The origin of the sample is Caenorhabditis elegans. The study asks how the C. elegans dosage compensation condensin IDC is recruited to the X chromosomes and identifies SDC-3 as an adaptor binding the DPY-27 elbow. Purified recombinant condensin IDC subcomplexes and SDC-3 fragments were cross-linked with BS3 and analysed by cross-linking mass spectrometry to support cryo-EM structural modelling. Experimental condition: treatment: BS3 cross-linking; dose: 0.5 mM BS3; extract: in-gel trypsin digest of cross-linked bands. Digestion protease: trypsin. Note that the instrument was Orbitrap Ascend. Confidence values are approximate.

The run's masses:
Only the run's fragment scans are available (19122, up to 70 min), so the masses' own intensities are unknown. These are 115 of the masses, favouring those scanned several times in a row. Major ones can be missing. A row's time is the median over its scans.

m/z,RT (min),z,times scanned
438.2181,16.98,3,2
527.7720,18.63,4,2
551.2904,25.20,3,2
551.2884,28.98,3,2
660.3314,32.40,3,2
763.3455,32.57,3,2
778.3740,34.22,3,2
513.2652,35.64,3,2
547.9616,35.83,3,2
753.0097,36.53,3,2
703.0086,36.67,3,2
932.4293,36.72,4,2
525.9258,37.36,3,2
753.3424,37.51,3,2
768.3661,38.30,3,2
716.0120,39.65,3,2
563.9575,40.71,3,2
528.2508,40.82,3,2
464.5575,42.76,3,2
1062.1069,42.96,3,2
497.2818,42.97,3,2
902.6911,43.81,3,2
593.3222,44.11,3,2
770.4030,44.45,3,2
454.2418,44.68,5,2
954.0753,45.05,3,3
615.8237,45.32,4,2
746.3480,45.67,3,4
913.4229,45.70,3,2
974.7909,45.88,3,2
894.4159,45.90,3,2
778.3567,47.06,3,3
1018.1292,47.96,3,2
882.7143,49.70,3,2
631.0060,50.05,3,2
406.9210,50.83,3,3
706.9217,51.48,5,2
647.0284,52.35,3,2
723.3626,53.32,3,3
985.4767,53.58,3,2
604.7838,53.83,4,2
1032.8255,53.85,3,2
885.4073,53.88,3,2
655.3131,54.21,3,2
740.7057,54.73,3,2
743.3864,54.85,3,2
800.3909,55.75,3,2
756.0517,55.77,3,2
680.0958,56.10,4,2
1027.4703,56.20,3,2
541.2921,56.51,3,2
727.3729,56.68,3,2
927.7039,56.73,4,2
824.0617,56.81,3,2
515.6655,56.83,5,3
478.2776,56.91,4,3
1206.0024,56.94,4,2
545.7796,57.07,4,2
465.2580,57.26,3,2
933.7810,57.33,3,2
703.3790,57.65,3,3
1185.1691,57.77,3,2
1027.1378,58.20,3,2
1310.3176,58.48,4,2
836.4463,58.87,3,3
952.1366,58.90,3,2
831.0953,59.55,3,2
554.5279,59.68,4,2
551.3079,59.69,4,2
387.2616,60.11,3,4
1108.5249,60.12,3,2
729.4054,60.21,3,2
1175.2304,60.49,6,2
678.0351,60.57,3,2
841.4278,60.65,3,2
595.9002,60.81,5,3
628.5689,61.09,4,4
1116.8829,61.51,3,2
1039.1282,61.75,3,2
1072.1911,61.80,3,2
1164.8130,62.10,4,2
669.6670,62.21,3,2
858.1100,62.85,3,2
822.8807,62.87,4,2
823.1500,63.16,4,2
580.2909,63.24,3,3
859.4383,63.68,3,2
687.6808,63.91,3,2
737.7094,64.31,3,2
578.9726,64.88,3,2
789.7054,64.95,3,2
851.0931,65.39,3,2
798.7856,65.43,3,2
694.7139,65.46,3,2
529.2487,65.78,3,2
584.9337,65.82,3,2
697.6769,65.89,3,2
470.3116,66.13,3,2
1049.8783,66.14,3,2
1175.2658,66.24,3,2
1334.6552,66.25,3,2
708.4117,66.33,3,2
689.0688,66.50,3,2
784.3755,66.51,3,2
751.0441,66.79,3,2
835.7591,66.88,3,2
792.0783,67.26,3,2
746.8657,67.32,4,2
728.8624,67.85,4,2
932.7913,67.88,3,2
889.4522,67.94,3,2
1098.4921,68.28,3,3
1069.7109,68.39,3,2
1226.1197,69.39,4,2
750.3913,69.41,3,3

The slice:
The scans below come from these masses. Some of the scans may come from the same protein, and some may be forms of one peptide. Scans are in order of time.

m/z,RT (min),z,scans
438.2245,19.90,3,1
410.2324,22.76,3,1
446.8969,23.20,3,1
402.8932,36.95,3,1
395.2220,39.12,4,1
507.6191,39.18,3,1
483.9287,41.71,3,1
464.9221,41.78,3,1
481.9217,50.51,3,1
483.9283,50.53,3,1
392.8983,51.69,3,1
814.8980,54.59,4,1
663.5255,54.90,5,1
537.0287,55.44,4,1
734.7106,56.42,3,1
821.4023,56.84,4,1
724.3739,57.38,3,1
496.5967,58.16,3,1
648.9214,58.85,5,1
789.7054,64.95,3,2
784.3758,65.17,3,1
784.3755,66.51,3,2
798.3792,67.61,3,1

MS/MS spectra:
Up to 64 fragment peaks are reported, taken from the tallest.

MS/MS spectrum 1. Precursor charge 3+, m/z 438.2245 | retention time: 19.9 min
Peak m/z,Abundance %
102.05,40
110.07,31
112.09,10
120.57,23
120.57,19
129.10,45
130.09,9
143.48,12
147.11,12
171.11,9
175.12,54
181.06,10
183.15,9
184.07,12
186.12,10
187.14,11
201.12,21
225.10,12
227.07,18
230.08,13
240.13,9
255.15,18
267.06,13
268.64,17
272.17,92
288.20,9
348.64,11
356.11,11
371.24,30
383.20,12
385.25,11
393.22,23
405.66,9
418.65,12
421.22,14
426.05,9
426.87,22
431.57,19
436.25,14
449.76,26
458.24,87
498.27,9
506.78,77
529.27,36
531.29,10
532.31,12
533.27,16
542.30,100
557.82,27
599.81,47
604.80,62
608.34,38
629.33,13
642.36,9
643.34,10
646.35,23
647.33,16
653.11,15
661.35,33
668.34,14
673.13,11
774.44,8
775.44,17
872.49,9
Fragment matches:
102.05	E immonium
112.09	R-NH3 immonium
175.12	y1
186.12	y3 2+
230.08	b2
371.24	y3
393.22	y6 2+
449.76	y7 2+
498.27	y8-NH3 2+
506.78	y8 2+
542.30	y9 2+
599.81	y10 2+
629.33	y5
Possible peptides:
1. NDANIREEPVR (confidence 0.95)
Protein: Condensin complex subunit 1 (dpy-28, Q9U2M1)

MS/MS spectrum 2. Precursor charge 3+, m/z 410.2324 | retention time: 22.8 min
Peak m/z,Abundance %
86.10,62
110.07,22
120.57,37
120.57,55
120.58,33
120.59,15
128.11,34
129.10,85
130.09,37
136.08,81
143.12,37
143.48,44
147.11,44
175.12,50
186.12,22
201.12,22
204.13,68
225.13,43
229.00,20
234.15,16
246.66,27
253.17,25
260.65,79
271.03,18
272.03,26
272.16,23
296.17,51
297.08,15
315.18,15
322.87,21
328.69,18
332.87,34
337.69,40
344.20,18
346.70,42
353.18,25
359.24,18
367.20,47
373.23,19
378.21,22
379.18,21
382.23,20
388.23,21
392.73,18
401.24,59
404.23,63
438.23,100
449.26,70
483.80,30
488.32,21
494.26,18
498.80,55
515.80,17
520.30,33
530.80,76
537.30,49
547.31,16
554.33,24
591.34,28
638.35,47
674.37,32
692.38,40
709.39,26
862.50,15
Fragment matches:
86.10	L/I immonium
110.07	H immonium
128.11	a1
129.10	y1-H2O
130.09	y1-NH3
136.08	Y immonium
147.11	y1
186.12	y2-H2O
201.12	internal TV
204.13	y2
225.13	b3 2+
260.65	b4 2+
272.16	internal ATV
296.17	b5 2+
337.69	b6-H2O 2+
346.70	b6 2+
367.20	y3
404.23	prec-H2O 3+
438.23	y4
449.26	b3
520.30	b4
537.30	y5
591.34	b5
638.35	y6
674.37	b6-H2O
692.38	b6
709.39	y7
862.50	b8
Possible peptides:
1. [Acetyl]-IRHAATVAYGK (confidence 0.85)
Protein: Condensin complex subunit 1 (dpy-28, Q9U2M1)

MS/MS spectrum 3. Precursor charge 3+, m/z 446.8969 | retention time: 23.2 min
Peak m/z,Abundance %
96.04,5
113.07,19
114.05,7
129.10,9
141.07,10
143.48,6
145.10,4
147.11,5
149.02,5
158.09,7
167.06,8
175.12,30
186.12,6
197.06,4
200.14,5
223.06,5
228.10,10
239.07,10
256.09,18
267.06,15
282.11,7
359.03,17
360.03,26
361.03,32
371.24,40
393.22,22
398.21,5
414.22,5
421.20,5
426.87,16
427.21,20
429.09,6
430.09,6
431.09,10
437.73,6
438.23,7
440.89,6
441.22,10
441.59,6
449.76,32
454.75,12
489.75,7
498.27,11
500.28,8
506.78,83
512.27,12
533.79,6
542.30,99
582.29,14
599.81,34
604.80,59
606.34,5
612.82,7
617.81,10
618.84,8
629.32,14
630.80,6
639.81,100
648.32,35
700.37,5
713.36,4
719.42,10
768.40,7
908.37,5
Relative to scan 1, the neutral mass is about 26.02 Da heavier. The peaks in common include scan 1's y3, y3 2+, y5, y6 2+, y7 2+, y8 2+, y9 2+ and y10 2+. Shifted by that mass: that scan's b2 to 256.09.
Fragment matches:
113.07	a1
141.07	b1
158.09	y1-NH3
175.12	y1
186.12	y3 2+
228.10	a2
239.07	b2-NH3
256.09	b2
371.24	y3
393.22	y6 2+
440.89	prec-H2O 3+
441.22	prec-NH3 3+
449.76	y7 2+
498.27	y8-NH3 2+
500.28	y4
506.78	y8 2+
533.79	y9-NH3 2+
542.30	y9 2+
599.81	y10 2+
629.32	y5
768.40	y6-NH3
Possible peptides:
1. [Delta:H(2)C(2)]-NDANIREEPVR (confidence 0.85)
Protein: Condensin complex subunit 1 (dpy-28, Q9U2M1)

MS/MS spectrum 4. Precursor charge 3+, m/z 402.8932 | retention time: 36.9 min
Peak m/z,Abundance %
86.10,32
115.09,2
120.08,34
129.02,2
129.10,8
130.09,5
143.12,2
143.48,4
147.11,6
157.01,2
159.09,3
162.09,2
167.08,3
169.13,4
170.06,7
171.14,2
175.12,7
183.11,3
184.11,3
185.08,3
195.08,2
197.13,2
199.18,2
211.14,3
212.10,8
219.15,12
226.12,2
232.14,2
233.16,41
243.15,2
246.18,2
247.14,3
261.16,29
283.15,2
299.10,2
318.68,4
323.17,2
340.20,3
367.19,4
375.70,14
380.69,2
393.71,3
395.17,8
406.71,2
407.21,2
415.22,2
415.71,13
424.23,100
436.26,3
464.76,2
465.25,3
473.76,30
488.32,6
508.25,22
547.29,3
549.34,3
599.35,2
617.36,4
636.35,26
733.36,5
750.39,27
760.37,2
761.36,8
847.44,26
Fragment matches:
86.10	L/I immonium
120.08	F immonium
169.13	internal VP-CO
175.12	y1
184.11	internal PN-CO
197.13	internal VP
212.10	internal PN
219.15	internal FV-CO
232.14	y2
233.16	a2
243.15	b2-H2O
247.14	internal FV
261.16	b2
283.15	y7 3+
318.68	y5 2+
340.20	internal PNK
367.19	y6-NH3 2+
375.70	y6 2+
395.17	y3
415.71	y7-NH3 2+
424.23	y7 2+
465.25	y8-NH3 2+
473.76	y8 2+
508.25	y4
547.29	y9 2+
636.35	y5
733.36	y6-NH3
750.39	y6
847.44	y7
Possible peptides:
1. LFVPNKLM[Dioxidation]GR (confidence 0.90)
Protein: Condensin complex subunit 1 (dpy-28, Q9U2M1)

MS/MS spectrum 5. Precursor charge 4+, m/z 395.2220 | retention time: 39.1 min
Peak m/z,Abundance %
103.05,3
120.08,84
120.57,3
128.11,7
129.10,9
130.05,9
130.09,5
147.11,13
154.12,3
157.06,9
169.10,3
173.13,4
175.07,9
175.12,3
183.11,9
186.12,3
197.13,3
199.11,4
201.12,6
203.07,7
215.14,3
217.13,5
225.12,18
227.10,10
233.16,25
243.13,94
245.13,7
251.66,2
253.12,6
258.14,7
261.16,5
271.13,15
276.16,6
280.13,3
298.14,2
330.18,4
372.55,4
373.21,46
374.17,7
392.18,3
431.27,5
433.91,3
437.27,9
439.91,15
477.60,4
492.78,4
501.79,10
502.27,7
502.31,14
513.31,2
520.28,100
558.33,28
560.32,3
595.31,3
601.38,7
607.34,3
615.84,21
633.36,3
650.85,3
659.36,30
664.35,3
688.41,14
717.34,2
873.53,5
Fragment matches:
120.08	F immonium
129.10	y1-H2O
130.09	y1-NH3
147.11	y1
173.13	internal LS-CO
175.07	internal SD-CO
183.11	internal LS-H2O
201.12	internal LS
203.07	internal SD
215.14	internal LE-CO
225.12	internal LE-H2O
233.16	a2
243.13	internal LE
251.66	y4 2+
258.14	internal SVA
261.16	b2
330.18	b3-H2O
372.55	y9 3+
431.27	y3
437.27	y7 2+
439.91	y11 3+
477.60	y12 3+
492.78	y8-H2O 2+
501.79	y8 2+
502.31	y4
558.33	y9 2+
601.38	y5
607.34	y10-NH3 2+
615.84	y10 2+
650.85	y11-NH3 2+
659.36	y11 2+
688.41	y6
873.53	y7
Possible peptides:
1. FLSDLEK[Carbamidomethyl]SVAQRK (confidence 0.90)
Protein: Condensin complex subunit 1 (dpy-28, Q9U2M1)

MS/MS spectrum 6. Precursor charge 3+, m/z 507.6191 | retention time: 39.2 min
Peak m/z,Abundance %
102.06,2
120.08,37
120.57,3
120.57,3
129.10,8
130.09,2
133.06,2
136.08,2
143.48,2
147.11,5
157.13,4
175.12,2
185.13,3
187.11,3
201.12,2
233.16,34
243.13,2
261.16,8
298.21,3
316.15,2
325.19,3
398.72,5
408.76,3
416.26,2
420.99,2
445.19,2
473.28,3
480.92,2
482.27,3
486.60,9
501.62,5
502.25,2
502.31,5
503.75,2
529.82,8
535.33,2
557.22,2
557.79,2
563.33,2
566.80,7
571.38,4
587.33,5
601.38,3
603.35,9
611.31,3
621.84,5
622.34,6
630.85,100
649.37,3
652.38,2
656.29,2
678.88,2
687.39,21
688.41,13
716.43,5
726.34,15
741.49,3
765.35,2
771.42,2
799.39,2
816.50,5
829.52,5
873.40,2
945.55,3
Against scan 5, the neutral mass is about 57.02 Da lighter. The peaks in common include scan 5's b2, y1, y4, y5 and y6. Moved by the same mass, divided by the ion's charge: scan 5's y7 to 816.50, y7 2+ to 408.76, y8 2+ to 473.28, y9 2+ to 529.82, y10 2+ to 587.33.
Fragment matches:
102.06	E immonium
120.08	F immonium
129.10	y1-H2O
130.09	y1-NH3
147.11	y1
187.11	internal SV
201.12	internal LS
233.16	a2
243.13	internal LE
261.16	b2
316.15	internal LSD
408.76	y7 2+
445.19	internal SDLE
473.28	y8 2+
501.62	prec-H2O 3+
502.31	y4
529.82	y9 2+
587.33	y10 2+
601.38	y5
621.84	y11-H2O 2+
622.34	y11-H2O 2+ M+1
630.85	y11 2+
678.88	y12-NH3 2+
687.39	y12 2+
688.41	y6
816.50	y7
945.55	y8
Possible peptides:
1. FLSDLEKSVAQRK (confidence 0.99)
Protein: Condensin complex subunit 1 (dpy-28, Q9U2M1)

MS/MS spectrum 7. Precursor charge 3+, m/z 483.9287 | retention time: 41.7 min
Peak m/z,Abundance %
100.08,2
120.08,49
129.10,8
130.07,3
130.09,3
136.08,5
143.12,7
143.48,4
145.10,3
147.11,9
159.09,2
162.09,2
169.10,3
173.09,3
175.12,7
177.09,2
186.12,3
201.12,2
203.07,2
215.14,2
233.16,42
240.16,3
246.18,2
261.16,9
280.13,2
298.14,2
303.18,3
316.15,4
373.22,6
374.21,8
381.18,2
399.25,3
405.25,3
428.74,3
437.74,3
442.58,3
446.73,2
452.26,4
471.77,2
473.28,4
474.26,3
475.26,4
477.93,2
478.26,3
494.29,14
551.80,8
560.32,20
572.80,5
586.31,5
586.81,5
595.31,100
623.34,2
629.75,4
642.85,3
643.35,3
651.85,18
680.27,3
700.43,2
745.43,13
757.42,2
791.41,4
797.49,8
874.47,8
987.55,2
Against scan 6, this peptide measures about 71.07 Da lighter. Shared peaks include that scan's b2. Shifted by that mass, divided by the ion's charge: that scan's y7 to 745.43 (y6 here), y7 2+ to 373.22 (y6 2+ here), y8 to 874.47 (y7 here), y8 2+ to 437.74 (y7 2+ here), y9 2+ to 494.29 (y8 2+ here).
Fragment matches:
120.08	F immonium
175.12	y1
201.12	internal LS
203.07	internal SD
233.16	a2
261.16	b2
298.14	internal LSD-H2O
303.18	y2
316.15	internal LSD
373.22	y6 2+
374.21	y3
428.74	y7-H2O 2+
437.74	y7 2+
473.28	y4
477.93	prec-H2O 3+
478.26	prec-H2O 3+ M+1
494.29	y8 2+
551.80	y9 2+
560.32	y5
586.31	y10-H2O 2+
586.81	y10-H2O 2+ M+1
595.31	y10 2+
642.85	y11-H2O 2+
643.35	y11-H2O 2+ M+1
651.85	y11 2+
745.43	y6
874.47	y7
987.55	y8
Possible peptides:
1. FLSDLEK[Carbamidomethyl]SVAQR (confidence 0.90)
Protein: Condensin complex subunit 1 (dpy-28, Q9U2M1)

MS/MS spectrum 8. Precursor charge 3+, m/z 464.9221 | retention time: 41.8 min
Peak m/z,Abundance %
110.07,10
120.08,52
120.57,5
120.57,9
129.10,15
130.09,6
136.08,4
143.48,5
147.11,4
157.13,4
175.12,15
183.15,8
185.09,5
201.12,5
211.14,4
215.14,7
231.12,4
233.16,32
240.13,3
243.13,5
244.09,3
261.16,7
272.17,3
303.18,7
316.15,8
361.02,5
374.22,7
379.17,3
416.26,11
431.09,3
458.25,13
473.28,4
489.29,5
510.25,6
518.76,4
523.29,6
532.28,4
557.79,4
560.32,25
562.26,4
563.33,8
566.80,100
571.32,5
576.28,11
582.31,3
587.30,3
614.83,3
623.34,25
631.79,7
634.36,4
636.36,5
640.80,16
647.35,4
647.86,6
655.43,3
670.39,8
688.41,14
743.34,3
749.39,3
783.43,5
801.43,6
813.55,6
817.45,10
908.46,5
Relative to scan 7, this peptide measures about 57.02 Da lighter. The peaks in common include scan 7's b2, y1, y2, y3, y4 and y5. Shifted by that mass, divided by the ion's charge: scan 7's y6 to 688.41, y7 to 817.45, y9 2+ to 523.29, y10 2+ to 566.80, y11 2+ to 623.34.
Fragment matches:
120.08	F immonium
175.12	y1
201.12	internal LS
215.14	internal LE-CO
233.16	a2
243.13	internal LE
261.16	b2
303.18	y2
316.15	internal LSD
374.22	y3
473.28	y4
523.29	y9 2+
557.79	y10-H2O 2+
560.32	y5
566.80	y10 2+
614.83	y11-NH3 2+
623.34	y11 2+
688.41	y6
817.45	y7
Possible peptides:
1. FLSDLEKSVAQR (confidence 0.99)
Protein: Condensin complex subunit 1 (dpy-28, Q9U2M1)

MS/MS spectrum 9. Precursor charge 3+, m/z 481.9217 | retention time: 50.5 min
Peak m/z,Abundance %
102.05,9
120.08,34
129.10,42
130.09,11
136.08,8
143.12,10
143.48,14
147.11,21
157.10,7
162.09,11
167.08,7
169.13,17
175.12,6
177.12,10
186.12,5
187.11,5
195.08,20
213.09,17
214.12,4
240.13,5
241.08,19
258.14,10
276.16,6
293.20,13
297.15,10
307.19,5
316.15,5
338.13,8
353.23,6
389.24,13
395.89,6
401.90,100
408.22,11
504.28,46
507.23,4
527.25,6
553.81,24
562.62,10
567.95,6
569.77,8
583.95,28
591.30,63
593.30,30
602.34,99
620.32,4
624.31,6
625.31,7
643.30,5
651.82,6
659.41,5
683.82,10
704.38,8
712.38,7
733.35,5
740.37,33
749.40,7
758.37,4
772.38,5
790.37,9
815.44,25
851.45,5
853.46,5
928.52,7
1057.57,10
Fragment matches:
102.05	a1
120.08	F immonium
129.10	y1-H2O
130.09	y1-NH3
147.11	y1
213.09	a2
241.08	b2
258.14	y2-H2O
276.16	y2
297.15	b5 2+
316.15	internal LSD
338.13	b3
353.23	internal PVR
389.24	y3
401.90	y10 3+
504.28	y8 2+
553.81	y9 2+
591.30	y5
593.30	b5
602.34	y10 2+
704.38	y6
712.38	a6
740.37	b6
851.45	y7
853.46	b7
Possible peptides:
1. EE[Dehydrated]PVRFLSDLEK (confidence 0.45)
2. E[Dehydrated]EPVRFLSDLEK (confidence 0.45)
These differ only in where the modification sits.
Protein: Condensin complex subunit 1 (dpy-28, Q9U2M1)

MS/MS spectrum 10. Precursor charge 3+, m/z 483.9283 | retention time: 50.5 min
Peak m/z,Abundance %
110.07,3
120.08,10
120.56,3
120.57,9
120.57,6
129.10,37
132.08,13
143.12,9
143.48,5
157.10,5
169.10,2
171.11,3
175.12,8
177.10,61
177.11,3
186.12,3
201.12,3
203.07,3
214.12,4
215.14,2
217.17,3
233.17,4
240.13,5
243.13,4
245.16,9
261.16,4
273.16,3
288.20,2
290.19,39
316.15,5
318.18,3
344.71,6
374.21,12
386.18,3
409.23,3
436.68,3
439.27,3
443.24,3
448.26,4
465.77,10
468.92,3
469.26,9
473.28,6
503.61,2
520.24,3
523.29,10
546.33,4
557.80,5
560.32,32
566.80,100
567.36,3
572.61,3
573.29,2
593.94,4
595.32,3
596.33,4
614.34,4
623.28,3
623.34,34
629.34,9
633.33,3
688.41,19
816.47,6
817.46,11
The same precursor as scan 7, but 9 min later. A modification may sit on another residue here, which would move the fragments between the two sites. The peaks in common include that scan's y1, y3, y4 and y5.
Fragment matches:
120.08	F immonium
143.12	internal VA-CO
171.11	internal VA
175.12	y1
177.10	a1
201.12	internal LS
203.07	internal SD
215.14	internal LE-CO
243.13	internal LE
290.19	a2
316.15	internal LSD
318.18	b2
344.71	y6 2+
374.21	y3
409.23	y7 2+
465.77	y8 2+
473.28	y4
520.24	b4
523.29	y9 2+
557.80	y10-H2O 2+
560.32	y5
566.80	y10 2+
614.34	y11-H2O 2+
623.34	y11 2+
633.33	b5
688.41	y6
817.46	y7
Possible peptides:
1. [Carbamidomethyl]-FLSDLEKSVAQR (confidence 0.85)
Protein: Condensin complex subunit 1 (dpy-28, Q9U2M1)

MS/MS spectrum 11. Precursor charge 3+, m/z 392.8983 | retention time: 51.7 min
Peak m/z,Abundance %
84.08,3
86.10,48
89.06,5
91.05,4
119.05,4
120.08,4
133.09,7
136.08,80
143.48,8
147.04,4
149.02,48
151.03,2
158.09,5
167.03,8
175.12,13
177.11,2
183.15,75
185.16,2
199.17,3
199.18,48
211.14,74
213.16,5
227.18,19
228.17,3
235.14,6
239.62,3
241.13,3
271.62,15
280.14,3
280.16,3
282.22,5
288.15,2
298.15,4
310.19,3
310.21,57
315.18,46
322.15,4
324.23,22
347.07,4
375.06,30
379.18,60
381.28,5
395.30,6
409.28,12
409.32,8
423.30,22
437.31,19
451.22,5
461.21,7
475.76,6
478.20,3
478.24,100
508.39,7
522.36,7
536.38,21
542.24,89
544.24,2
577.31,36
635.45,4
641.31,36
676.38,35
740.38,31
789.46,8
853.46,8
Fragment matches:
86.10	L/I immonium
136.08	Y immonium
158.09	y1-NH3
175.12	y1
183.15	internal LP-CO
185.16	internal IV-CO
199.18	a2
211.14	internal LP
213.16	internal IV
227.18	b2
239.62	y4-CH4SO 2+
271.62	y4 2+
310.21	internal PIV
315.18	y3-CH4SO
322.15	y2
324.23	b3
379.18	y3
409.28	internal PIVV
409.32	a4
423.30	internal LPIV
437.31	b4
475.76	y8 2+
478.24	y4-CH4SO
508.39	a5
536.38	b5
542.24	y4
577.31	y5-CH4SO
635.45	b6
641.31	y5
676.38	y6-CH4SO
740.38	y6
789.46	y7-CH4SO
853.46	y7
Possible peptides:
1. LLPIVVYGM[Oxidation]R (confidence 0.99)
Protein: Condensin complex subunit 1 (dpy-28, Q9U2M1)

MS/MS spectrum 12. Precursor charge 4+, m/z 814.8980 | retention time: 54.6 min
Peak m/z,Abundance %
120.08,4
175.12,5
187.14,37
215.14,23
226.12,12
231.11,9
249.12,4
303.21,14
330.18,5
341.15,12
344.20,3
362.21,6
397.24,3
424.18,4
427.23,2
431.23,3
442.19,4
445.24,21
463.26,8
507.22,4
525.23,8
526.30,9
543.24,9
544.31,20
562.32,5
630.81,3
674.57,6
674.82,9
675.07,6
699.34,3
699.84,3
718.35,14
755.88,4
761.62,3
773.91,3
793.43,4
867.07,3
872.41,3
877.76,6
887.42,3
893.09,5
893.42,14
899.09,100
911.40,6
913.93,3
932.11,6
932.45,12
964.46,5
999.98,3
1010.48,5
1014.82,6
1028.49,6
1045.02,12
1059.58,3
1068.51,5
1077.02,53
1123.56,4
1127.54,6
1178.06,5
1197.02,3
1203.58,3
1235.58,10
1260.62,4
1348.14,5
Fragment matches:
120.08	F immonium
175.12	y1
187.14	a2
215.14	b2
226.12	internal PQ
231.11	internal FT-H2O
249.12	internal FT
303.21	y2
341.15	internal PQD
344.20	b3-H2O
362.21	b3
442.19	internal PQDT
445.24	b4-H2O
463.26	b4
543.24	internal PQDTT
544.31	b5-H2O
562.32	b5
630.81	y10 2+
699.34	y11 2+
699.84	y11 2+ M+1
718.35	y19 3+
755.88	y12 2+
899.09	y24 3+
911.40	y7
913.93	y15 2+
932.11	y25 3+
932.45	y25 3+ M+1
964.46	y16 2+
999.98	y17 2+
1010.48	y8
1014.82	y27 3+
1028.49	y18 2+
1045.02	y19-CH4SO 2+
1068.51	y19-NH3 2+
1077.02	y19 2+
1123.56	y9
1127.54	y20 2+
1178.06	y21 2+
1203.58	y22-CH4SO 2+
1235.58	y22 2+
1260.62	y10
1348.14	y24 2+
Possible peptides:
1. TIFTVPQDTTPGATSNDLHHLVSVM[Oxidation]C[Carbamidomethyl]DKR (confidence 0.99)
Protein: Condensin complex subunit 1 (dpy-28, Q9U2M1)

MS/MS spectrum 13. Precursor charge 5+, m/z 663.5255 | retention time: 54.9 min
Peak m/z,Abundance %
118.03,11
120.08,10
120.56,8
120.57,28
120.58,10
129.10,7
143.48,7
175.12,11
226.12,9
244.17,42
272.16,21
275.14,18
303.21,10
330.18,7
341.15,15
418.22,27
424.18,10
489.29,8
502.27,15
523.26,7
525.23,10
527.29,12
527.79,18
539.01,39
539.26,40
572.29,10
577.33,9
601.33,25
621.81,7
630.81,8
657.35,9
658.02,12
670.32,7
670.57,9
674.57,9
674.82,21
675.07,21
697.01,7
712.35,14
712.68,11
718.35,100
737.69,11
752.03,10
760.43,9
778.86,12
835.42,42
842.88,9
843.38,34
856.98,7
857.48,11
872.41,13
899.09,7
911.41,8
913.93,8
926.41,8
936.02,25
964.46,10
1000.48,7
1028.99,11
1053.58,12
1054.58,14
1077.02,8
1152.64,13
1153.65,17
Fragment matches:
120.08	F immonium
175.12	y1
226.12	internal PGA
244.17	a2
272.16	b2
303.21	y2
341.15	internal PQD
502.27	b4-H2O
601.33	b5-H2O
630.81	y10 2+
718.35	y19 3+
752.03	y20 3+
899.09	y24 3+
911.41	y7
913.93	y15 2+
964.46	y16 2+
1077.02	y19 2+
Possible peptides:
1. [Carbamidomethyl]-TIFTVPQDTTPGATSNDLHHLVSVM[Oxidation]C[Carbamidomethyl]DKR (confidence 0.30)
Protein: Condensin complex subunit 1 (dpy-28, Q9U2M1), if the peptide is right

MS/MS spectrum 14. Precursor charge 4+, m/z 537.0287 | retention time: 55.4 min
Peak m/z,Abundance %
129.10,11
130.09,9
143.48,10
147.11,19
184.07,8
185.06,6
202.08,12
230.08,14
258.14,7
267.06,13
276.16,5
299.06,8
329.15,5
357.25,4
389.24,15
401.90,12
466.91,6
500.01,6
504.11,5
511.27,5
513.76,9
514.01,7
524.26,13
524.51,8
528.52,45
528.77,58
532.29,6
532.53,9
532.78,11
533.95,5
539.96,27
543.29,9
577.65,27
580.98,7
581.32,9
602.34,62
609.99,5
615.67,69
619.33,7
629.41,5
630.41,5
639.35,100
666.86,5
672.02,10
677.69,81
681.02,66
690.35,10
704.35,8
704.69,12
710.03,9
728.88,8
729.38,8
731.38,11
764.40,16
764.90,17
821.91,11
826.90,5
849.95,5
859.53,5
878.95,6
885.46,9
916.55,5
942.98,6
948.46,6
Fragment matches:
129.10	y1-H2O
130.09	y1-NH3
147.11	y1
202.08	a2
230.08	b2
258.14	y2-H2O
276.16	y2
389.24	y3
401.90	y10 3+
532.53	prec-H2O 4+
532.78	prec-NH3 4+
539.96	y13 3+
577.65	y14 3+
602.34	y10 2+
615.67	y15 3+
639.35	y16 3+
666.86	y11 2+
677.69	y17 3+
731.38	y12 2+
Possible peptides:
1. NDANIREEPVRFLSDLEK (confidence 0.99)
Protein: Condensin complex subunit 1 (dpy-28, Q9U2M1)

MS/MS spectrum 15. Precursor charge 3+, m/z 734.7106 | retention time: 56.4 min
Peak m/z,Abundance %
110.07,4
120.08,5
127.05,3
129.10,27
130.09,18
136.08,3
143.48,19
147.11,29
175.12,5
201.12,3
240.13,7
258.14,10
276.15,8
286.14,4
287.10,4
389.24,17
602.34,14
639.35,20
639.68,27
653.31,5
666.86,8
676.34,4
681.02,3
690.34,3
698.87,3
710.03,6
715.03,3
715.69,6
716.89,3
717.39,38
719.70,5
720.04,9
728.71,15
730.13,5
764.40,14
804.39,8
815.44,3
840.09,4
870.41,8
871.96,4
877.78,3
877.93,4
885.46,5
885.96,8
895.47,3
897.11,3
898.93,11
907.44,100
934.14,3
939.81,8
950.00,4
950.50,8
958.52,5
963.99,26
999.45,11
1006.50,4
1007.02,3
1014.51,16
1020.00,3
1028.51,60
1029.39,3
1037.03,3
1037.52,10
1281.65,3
Fragment matches:
120.08	F immonium
129.10	y1-H2O
130.09	y1-NH3
147.11	y1
201.12	internal LS
258.14	y2-H2O
276.15	y2
287.10	b2
389.24	y3
602.34	y10 2+
639.35	y16 3+
639.68	y16 3+ M+1
666.86	y11 2+
676.34	b11 2+
728.71	prec-H2O 3+
870.41	b7
898.93	b15-NH3 2+
907.44	b15 2+
950.00	y16-NH3 2+
950.50	y16-NH3 2+ M+1
958.52	y16 2+
963.99	b16 2+
999.45	b8
1007.02	y17-H2O 2+
1020.00	b17-NH3 2+
1028.51	b17 2+
Possible peptides:
1. [Carbamidomethyl]-NDANIREEPVRFLSDLEK (confidence 0.30)
2. ND[Carbamidomethyl]ANIREEPVRFLSDLEK (confidence 0.10)
These differ only in where the modification sits.
Protein: Condensin complex subunit 1 (dpy-28, Q9U2M1), if the peptide is right

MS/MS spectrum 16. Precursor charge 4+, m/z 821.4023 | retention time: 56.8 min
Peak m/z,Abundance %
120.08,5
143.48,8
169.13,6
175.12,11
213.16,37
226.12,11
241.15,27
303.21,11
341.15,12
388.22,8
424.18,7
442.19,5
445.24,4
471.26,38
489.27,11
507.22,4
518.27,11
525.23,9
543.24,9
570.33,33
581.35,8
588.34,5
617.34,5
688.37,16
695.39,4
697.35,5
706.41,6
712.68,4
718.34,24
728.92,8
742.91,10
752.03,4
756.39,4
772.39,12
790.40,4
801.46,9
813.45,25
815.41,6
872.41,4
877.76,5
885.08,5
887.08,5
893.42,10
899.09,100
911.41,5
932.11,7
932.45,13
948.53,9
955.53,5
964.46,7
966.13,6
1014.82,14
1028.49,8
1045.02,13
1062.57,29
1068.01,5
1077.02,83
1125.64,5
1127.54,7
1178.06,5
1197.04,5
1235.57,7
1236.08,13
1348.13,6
Fragment matches:
120.08	F immonium
175.12	y1
213.16	a2
226.12	internal PQ
241.15	b2
303.21	y2
341.15	internal PQD
388.22	b3
442.19	internal PQDT
445.24	internal FTVP
471.26	b4-H2O
489.27	b4
543.24	internal PQDTT
570.33	b5-H2O
588.34	b5
718.34	y19 3+
752.03	y20 3+
813.45	b7
899.09	y24 3+
911.41	y7
932.11	y25 3+
932.45	y25 3+ M+1
964.46	y16 2+
1014.82	y27 3+
1028.49	y18 2+
1045.02	y19-CH4SO 2+
1068.01	y19-H2O 2+
1077.02	y19 2+
1127.54	y20 2+
1178.06	y21 2+
1235.57	y22 2+
1236.08	y22 2+ M+1
1348.13	y24 2+
Possible peptides:
1. [Delta:H(2)C(2)]-TIFTVPQDTTPGATSNDLHHLVSVM[Oxidation]C[Carbamidomethyl]DKR (confidence 0.35)
Protein: Condensin complex subunit 1 (dpy-28, Q9U2M1), if the peptide is right

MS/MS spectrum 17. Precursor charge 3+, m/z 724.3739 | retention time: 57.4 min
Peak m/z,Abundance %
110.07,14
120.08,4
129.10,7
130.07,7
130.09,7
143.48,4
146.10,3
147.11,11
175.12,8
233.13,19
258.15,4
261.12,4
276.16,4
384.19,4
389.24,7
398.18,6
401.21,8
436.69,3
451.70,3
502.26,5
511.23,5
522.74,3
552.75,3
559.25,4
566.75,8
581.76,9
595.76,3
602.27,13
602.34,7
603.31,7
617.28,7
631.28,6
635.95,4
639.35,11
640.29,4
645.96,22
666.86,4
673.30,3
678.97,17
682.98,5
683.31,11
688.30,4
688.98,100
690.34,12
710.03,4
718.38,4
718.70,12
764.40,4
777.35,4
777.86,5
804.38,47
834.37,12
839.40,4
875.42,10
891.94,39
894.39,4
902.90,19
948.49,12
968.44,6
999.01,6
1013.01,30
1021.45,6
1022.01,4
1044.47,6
Fragment matches:
120.08	F immonium
129.10	y1-H2O
130.09	y1-NH3
147.11	y1
258.15	y2-H2O
276.16	y2
389.24	y3
602.34	y10 2+
639.35	y16 3+
666.86	y11 2+
718.38	prec-H2O 3+
718.70	prec-NH3 3+
839.40	b7
891.94	b15 2+
948.49	b16 2+
968.44	b8
1013.01	b17 2+
Possible peptides:
1. [Delta:H(2)C(2)]-NDANIREEPVRFLSDLEK (confidence 0.30)
Protein: Condensin complex subunit 1 (dpy-28, Q9U2M1), if the peptide is right

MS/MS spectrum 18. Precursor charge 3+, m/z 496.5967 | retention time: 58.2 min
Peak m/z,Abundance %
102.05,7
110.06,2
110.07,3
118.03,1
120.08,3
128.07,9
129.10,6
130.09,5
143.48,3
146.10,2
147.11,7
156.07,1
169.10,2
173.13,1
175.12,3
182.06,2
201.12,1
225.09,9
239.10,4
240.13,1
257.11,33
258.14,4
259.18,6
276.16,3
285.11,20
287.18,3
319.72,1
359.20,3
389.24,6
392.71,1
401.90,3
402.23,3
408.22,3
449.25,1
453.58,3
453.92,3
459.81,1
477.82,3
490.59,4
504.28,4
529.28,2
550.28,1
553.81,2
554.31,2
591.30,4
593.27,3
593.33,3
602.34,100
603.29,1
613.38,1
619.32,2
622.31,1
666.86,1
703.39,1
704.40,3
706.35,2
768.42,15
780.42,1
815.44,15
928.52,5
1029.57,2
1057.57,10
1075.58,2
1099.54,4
Against scan 14, this peptide measures about 657.32 Da lighter. The peaks in common include scan 14's y1, y2, y3, y10 2+, y10 3+ and y11 2+.
Fragment matches:
102.05	E immonium
120.08	F immonium
128.07	a1
129.10	y1-H2O
130.09	y1-NH3
147.11	y1
156.07	b1
173.13	internal LS-CO
201.12	internal LS
257.11	a2
258.14	y2-H2O
276.16	y2
285.11	b2
389.24	y3
392.71	b6 2+
401.90	y10 3+
402.23	y10 3+ M+1
449.25	b7 2+
490.59	prec-H2O 3+
550.28	b9 2+
553.81	y9 2+
554.31	y9 2+ M+1
591.30	y5
593.33	y10-H2O 2+
602.34	y10 2+
619.32	b5-H2O
666.86	y11 2+
1099.54	b9
Possible peptides:
1. [Delta:H(2)C(2)]-EEPVRFLSDLEK (confidence 0.90)
Protein: Condensin complex subunit 1 (dpy-28, Q9U2M1)

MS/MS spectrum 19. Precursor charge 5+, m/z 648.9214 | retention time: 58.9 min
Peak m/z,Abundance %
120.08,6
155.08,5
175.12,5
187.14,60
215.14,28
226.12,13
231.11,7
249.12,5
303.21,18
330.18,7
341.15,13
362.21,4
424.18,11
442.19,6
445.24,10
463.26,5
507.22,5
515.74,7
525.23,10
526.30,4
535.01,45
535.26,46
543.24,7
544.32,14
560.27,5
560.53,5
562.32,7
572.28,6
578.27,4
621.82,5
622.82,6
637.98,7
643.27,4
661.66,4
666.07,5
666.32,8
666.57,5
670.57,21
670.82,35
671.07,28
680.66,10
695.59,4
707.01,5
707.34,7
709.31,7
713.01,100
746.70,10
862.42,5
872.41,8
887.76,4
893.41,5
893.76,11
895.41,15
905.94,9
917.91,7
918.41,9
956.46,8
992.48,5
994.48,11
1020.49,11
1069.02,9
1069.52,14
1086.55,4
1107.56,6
Relative to scan 12, this peptide measures about 15.99 Da lighter. The peaks in common include that scan's b2, b3, b4, b5, y1 and y2. Shifted by that mass, divided by the ion's charge: scan 12's y7 to 895.41, y8 to 994.48, y9 to 1107.56, y10 2+ to 622.82, y15 2+ to 905.94.
Fragment matches:
120.08	F immonium
155.08	internal PG
175.12	y1
187.14	a2
215.14	b2
226.12	internal PQ
231.11	internal FT-H2O
249.12	internal FT
303.21	y2
341.15	internal PQD
362.21	b3
442.19	internal PQDT
445.24	b4-H2O
463.26	b4
543.24	internal PQDTT
544.32	b5-H2O
562.32	b5
578.27	y4
622.82	y10 2+
637.98	y16 3+
661.66	y17 3+
680.66	y18 3+
709.31	y5
713.01	y19 3+
746.70	y20 3+
862.42	y14 2+
893.76	y24 3+
895.41	y7
905.94	y15 2+
956.46	y16 2+
994.48	y8
1020.49	y18 2+
1069.02	y19 2+
1069.52	y19 2+ M+1
1086.55	b10-H2O
1107.56	y9
Possible peptides:
1. TIFTVPQDTTPGATSNDLHHLVSVMC[Carbamidomethyl]DKR (confidence 0.99)
Protein: Condensin complex subunit 1 (dpy-28, Q9U2M1)

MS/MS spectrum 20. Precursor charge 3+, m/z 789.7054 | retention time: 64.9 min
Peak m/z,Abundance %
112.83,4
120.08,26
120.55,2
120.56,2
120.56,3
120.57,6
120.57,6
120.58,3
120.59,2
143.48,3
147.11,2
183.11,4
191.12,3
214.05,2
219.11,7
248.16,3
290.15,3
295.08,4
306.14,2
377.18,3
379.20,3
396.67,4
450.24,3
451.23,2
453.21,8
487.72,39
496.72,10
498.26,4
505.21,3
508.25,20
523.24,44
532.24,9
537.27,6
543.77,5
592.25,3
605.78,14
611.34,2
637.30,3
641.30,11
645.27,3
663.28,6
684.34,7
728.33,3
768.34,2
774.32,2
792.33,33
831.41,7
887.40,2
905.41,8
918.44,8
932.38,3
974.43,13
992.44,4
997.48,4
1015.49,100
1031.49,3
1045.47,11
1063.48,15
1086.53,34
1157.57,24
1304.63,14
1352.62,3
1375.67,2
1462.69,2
Fragment matches:
120.08	F immonium
147.11	y1
191.12	internal AF-CO
219.11	internal AF
248.16	y2
290.15	internal AFA
295.08	b2
306.14	internal SAF
377.18	internal SAFA
379.20	y3
450.24	y4
498.26	internal PLSAE
505.21	b4
508.25	y9 2+
537.27	y5
543.77	y10 2+
592.25	b5
611.34	internal PLSAEI
637.30	internal PSFFSA
645.27	b6-H2O
663.28	b6
684.34	y6
728.33	b7-CH4SO
774.32	b7-H2O
792.33	b7
831.41	y7
887.40	b8-H2O
905.41	b8
918.44	y8
974.43	b9-H2O
992.44	b9
997.48	y9-H2O
1015.49	y9
1045.47	b10-H2O
1063.48	b10
1086.53	y10
1157.57	y11
1304.63	y12
1352.62	b13
1375.67	y13
1462.69	y14
Possible peptides:
1. M[Oxidation]M[Oxidation]PLSAEISAFAAPSFFSAMTK (confidence 0.99)
Protein: Condensin complex subunit 1 (dpy-28, Q9U2M1)

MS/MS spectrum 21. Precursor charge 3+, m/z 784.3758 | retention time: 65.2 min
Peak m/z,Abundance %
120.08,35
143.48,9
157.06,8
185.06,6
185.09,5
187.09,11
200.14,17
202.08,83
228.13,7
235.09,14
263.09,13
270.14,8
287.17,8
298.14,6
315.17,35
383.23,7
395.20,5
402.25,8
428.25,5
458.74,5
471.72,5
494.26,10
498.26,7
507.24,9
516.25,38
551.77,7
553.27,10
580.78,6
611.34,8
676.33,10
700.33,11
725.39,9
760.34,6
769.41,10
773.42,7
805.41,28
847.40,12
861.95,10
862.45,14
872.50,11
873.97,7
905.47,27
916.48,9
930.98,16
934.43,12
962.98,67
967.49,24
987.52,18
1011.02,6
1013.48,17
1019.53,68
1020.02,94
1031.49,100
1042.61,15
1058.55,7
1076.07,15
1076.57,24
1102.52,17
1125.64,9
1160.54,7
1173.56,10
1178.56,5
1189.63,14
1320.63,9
Fragment matches:
120.08	F immonium
235.09	a2
263.09	b2
395.20	y3
498.26	internal PLSAE
507.24	y9-H2O 2+
516.25	y9 2+
551.77	y10 2+
553.27	y5
611.34	internal PLSAEI
700.33	y6
760.34	b7
847.40	y7
934.43	y8
967.49	y9-CH4SO
1013.48	b10-H2O
1031.49	b10
1102.52	y10
1160.54	b11-H2O
1173.56	y11
1178.56	b11
1320.63	b13
Possible peptides:
1. MMPLSAEISAFAAPSFFSAM[Oxidation]TK (confidence 0.99)
Protein: Condensin complex subunit 1 (dpy-28, Q9U2M1)
Another precursor seems to contribute: SNILDSIC[Carbamidomethyl]FIM[Oxidation]GINKLDNIR, 3+, precursor 784.74. Ions: b2 202.08, b3 315.17, y3 402.25, b4 428.25, y7 872.50, y9 1042.61, y10 1189.63

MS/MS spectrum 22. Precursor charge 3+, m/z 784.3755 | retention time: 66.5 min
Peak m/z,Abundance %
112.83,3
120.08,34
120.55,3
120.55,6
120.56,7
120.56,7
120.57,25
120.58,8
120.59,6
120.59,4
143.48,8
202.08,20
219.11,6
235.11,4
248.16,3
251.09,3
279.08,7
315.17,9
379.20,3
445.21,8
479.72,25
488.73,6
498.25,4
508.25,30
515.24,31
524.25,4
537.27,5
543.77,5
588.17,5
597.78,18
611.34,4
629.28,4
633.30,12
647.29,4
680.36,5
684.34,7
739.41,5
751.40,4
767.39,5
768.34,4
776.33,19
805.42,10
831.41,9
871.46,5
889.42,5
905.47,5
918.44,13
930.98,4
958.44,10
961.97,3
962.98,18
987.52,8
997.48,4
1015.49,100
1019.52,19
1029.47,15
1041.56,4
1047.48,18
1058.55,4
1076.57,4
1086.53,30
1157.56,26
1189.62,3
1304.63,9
Compared with scan 20, this peptide measures about 15.99 Da lighter. The peaks in common include scan 20's y7, y8, y9, y9 2+, y10, y10 2+, y11 and y12. Moved by the same mass: scan 20's b2 to 279.08, b6 to 647.29, b7 to 776.33, b8 to 889.42, b10 to 1047.48.
Fragment matches:
120.08	F immonium
219.11	internal AF
235.11	internal SF
248.16	y2
251.09	a2
279.08	b2
379.20	y3
498.25	internal PLSAE
508.25	y9 2+
537.27	y5
543.77	y10 2+
611.34	internal PLSAEI
629.28	b6-H2O
647.29	b6
684.34	y6
776.33	b7
831.41	y7
889.42	b8
918.44	y8
958.44	b9-H2O
997.48	y9-H2O
1015.49	y9
1029.47	b10-H2O
1047.48	b10
1086.53	y10
1157.56	y11
1304.63	y12
Possible peptides:
1. M[Oxidation]MPLSAEISAFAAPSFFSAMTK (confidence 0.80)
2. MM[Oxidation]PLSAEISAFAAPSFFSAMTK (confidence 0.20)
These differ only in where the modification sits.
Protein: Condensin complex subunit 1 (dpy-28, Q9U2M1)

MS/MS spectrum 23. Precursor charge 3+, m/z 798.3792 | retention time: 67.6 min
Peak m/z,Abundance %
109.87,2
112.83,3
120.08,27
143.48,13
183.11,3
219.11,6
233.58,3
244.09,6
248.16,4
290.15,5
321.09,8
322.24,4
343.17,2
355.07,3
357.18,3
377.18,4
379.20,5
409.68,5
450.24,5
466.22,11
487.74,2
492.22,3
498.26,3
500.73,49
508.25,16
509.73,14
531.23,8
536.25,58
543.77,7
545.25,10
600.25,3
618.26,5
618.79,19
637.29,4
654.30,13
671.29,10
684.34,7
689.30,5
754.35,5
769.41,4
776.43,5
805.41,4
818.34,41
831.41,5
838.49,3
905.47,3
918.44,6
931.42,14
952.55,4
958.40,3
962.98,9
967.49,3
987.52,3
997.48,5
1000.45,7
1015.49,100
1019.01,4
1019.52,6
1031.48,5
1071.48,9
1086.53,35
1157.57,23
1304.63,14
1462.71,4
Fragment matches:
120.08	F immonium
219.11	internal AF
248.16	y2
290.15	internal AFA
321.09	b2
377.18	internal SAFA
379.20	y3
450.24	y4
498.26	internal PLSAE
508.25	y9 2+
531.23	b4
543.77	y10 2+
600.25	b5-H2O
618.26	b5
637.29	internal PSFFSA
671.29	b6-H2O
684.34	y6
689.30	b6
754.35	b7-CH4SO
818.34	b7
831.41	y7
918.44	y8
931.42	b8
997.48	y9-H2O
1000.45	b9-H2O
1015.49	y9
1071.48	b10-H2O
1086.53	y10
1157.57	y11
1304.63	y12
1462.71	y14
Possible peptides:
1. [Acetyl]-M[Oxidation]MPLSAEISAFAAPSFFSAMTK (confidence 0.45)
2. [Acetyl]-MM[Oxidation]PLSAEISAFAAPSFFSAMTK (confidence 0.30)
These differ only in where the modification sits.
Protein: Condensin complex subunit 1 (dpy-28, Q9U2M1), if the peptide is right

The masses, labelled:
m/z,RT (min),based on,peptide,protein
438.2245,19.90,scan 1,NDANIREEPVR,dpy-28
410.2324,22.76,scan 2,[Acetyl]-IRHAATVAYGK,dpy-28
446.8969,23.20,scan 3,[Delta:H(2)C(2)]-NDANIREEPVR,dpy-28
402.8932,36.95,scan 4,LFVPNKLM[Dioxidation]GR,dpy-28
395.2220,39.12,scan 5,FLSDLEK[Carbamidomethyl]SVAQRK,dpy-28
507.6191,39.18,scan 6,FLSDLEKSVAQRK,dpy-28
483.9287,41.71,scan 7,FLSDLEK[Carbamidomethyl]SVAQR,dpy-28
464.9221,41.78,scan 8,FLSDLEKSVAQR,dpy-28
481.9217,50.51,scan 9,EE[Dehydrated]PVRFLSDLEK (site uncertain),dpy-28
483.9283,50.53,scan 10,[Carbamidomethyl]-FLSDLEKSVAQR,dpy-28
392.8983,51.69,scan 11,LLPIVVYGM[Oxidation]R,dpy-28
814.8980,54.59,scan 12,TIFTVPQDTTPGATSNDLHHLVSVM[Oxidation]C[Carbamidomethyl]DKR,dpy-28
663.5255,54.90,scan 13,[Carbamidomethyl]-TIFTVPQDTTPGATSNDLHHLVSVM[Oxidation]C[Carbamidomethyl]DKR (only a guess),"dpy-28, if the peptide is right"
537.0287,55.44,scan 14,NDANIREEPVRFLSDLEK,dpy-28
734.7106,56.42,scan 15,[Carbamidomethyl]-NDANIREEPVRFLSDLEK (only a guess),"dpy-28, if the peptide is right"
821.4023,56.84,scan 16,[Delta:H(2)C(2)]-TIFTVPQDTTPGATSNDLHHLVSVM[Oxidation]C[Carbamidomethyl]DKR (only a guess),"dpy-28, if the peptide is right"
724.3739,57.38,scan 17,[Delta:H(2)C(2)]-NDANIREEPVRFLSDLEK (only a guess),"dpy-28, if the peptide is right"
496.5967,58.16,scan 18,[Delta:H(2)C(2)]-EEPVRFLSDLEK,dpy-28
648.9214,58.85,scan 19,TIFTVPQDTTPGATSNDLHHLVSVMC[Carbamidomethyl]DKR,dpy-28
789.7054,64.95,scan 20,M[Oxidation]M[Oxidation]PLSAEISAFAAPSFFSAMTK,dpy-28
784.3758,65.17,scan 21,MMPLSAEISAFAAPSFFSAM[Oxidation]TK,dpy-28
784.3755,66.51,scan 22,M[Oxidation]MPLSAEISAFAAPSFFSAMTK (site uncertain),dpy-28
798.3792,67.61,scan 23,[Acetyl]-M[Oxidation]MPLSAEISAFAAPSFFSAMTK (only a guess),"dpy-28, if the peptide is right"

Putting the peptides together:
- Scans 1, 2, 3, 4, 5, 6, 7, 8, 9, 10, 11, 12, 14, 18, 19, 20, 21 and 22: 10 peptides of Condensin complex subunit 1 (dpy-28, Q9U2M1). These scans cover residues 1061-1133 and 1141-1173 of its 1499 residues. Scans 13, 15, 16, 17 and 23 may belong here too.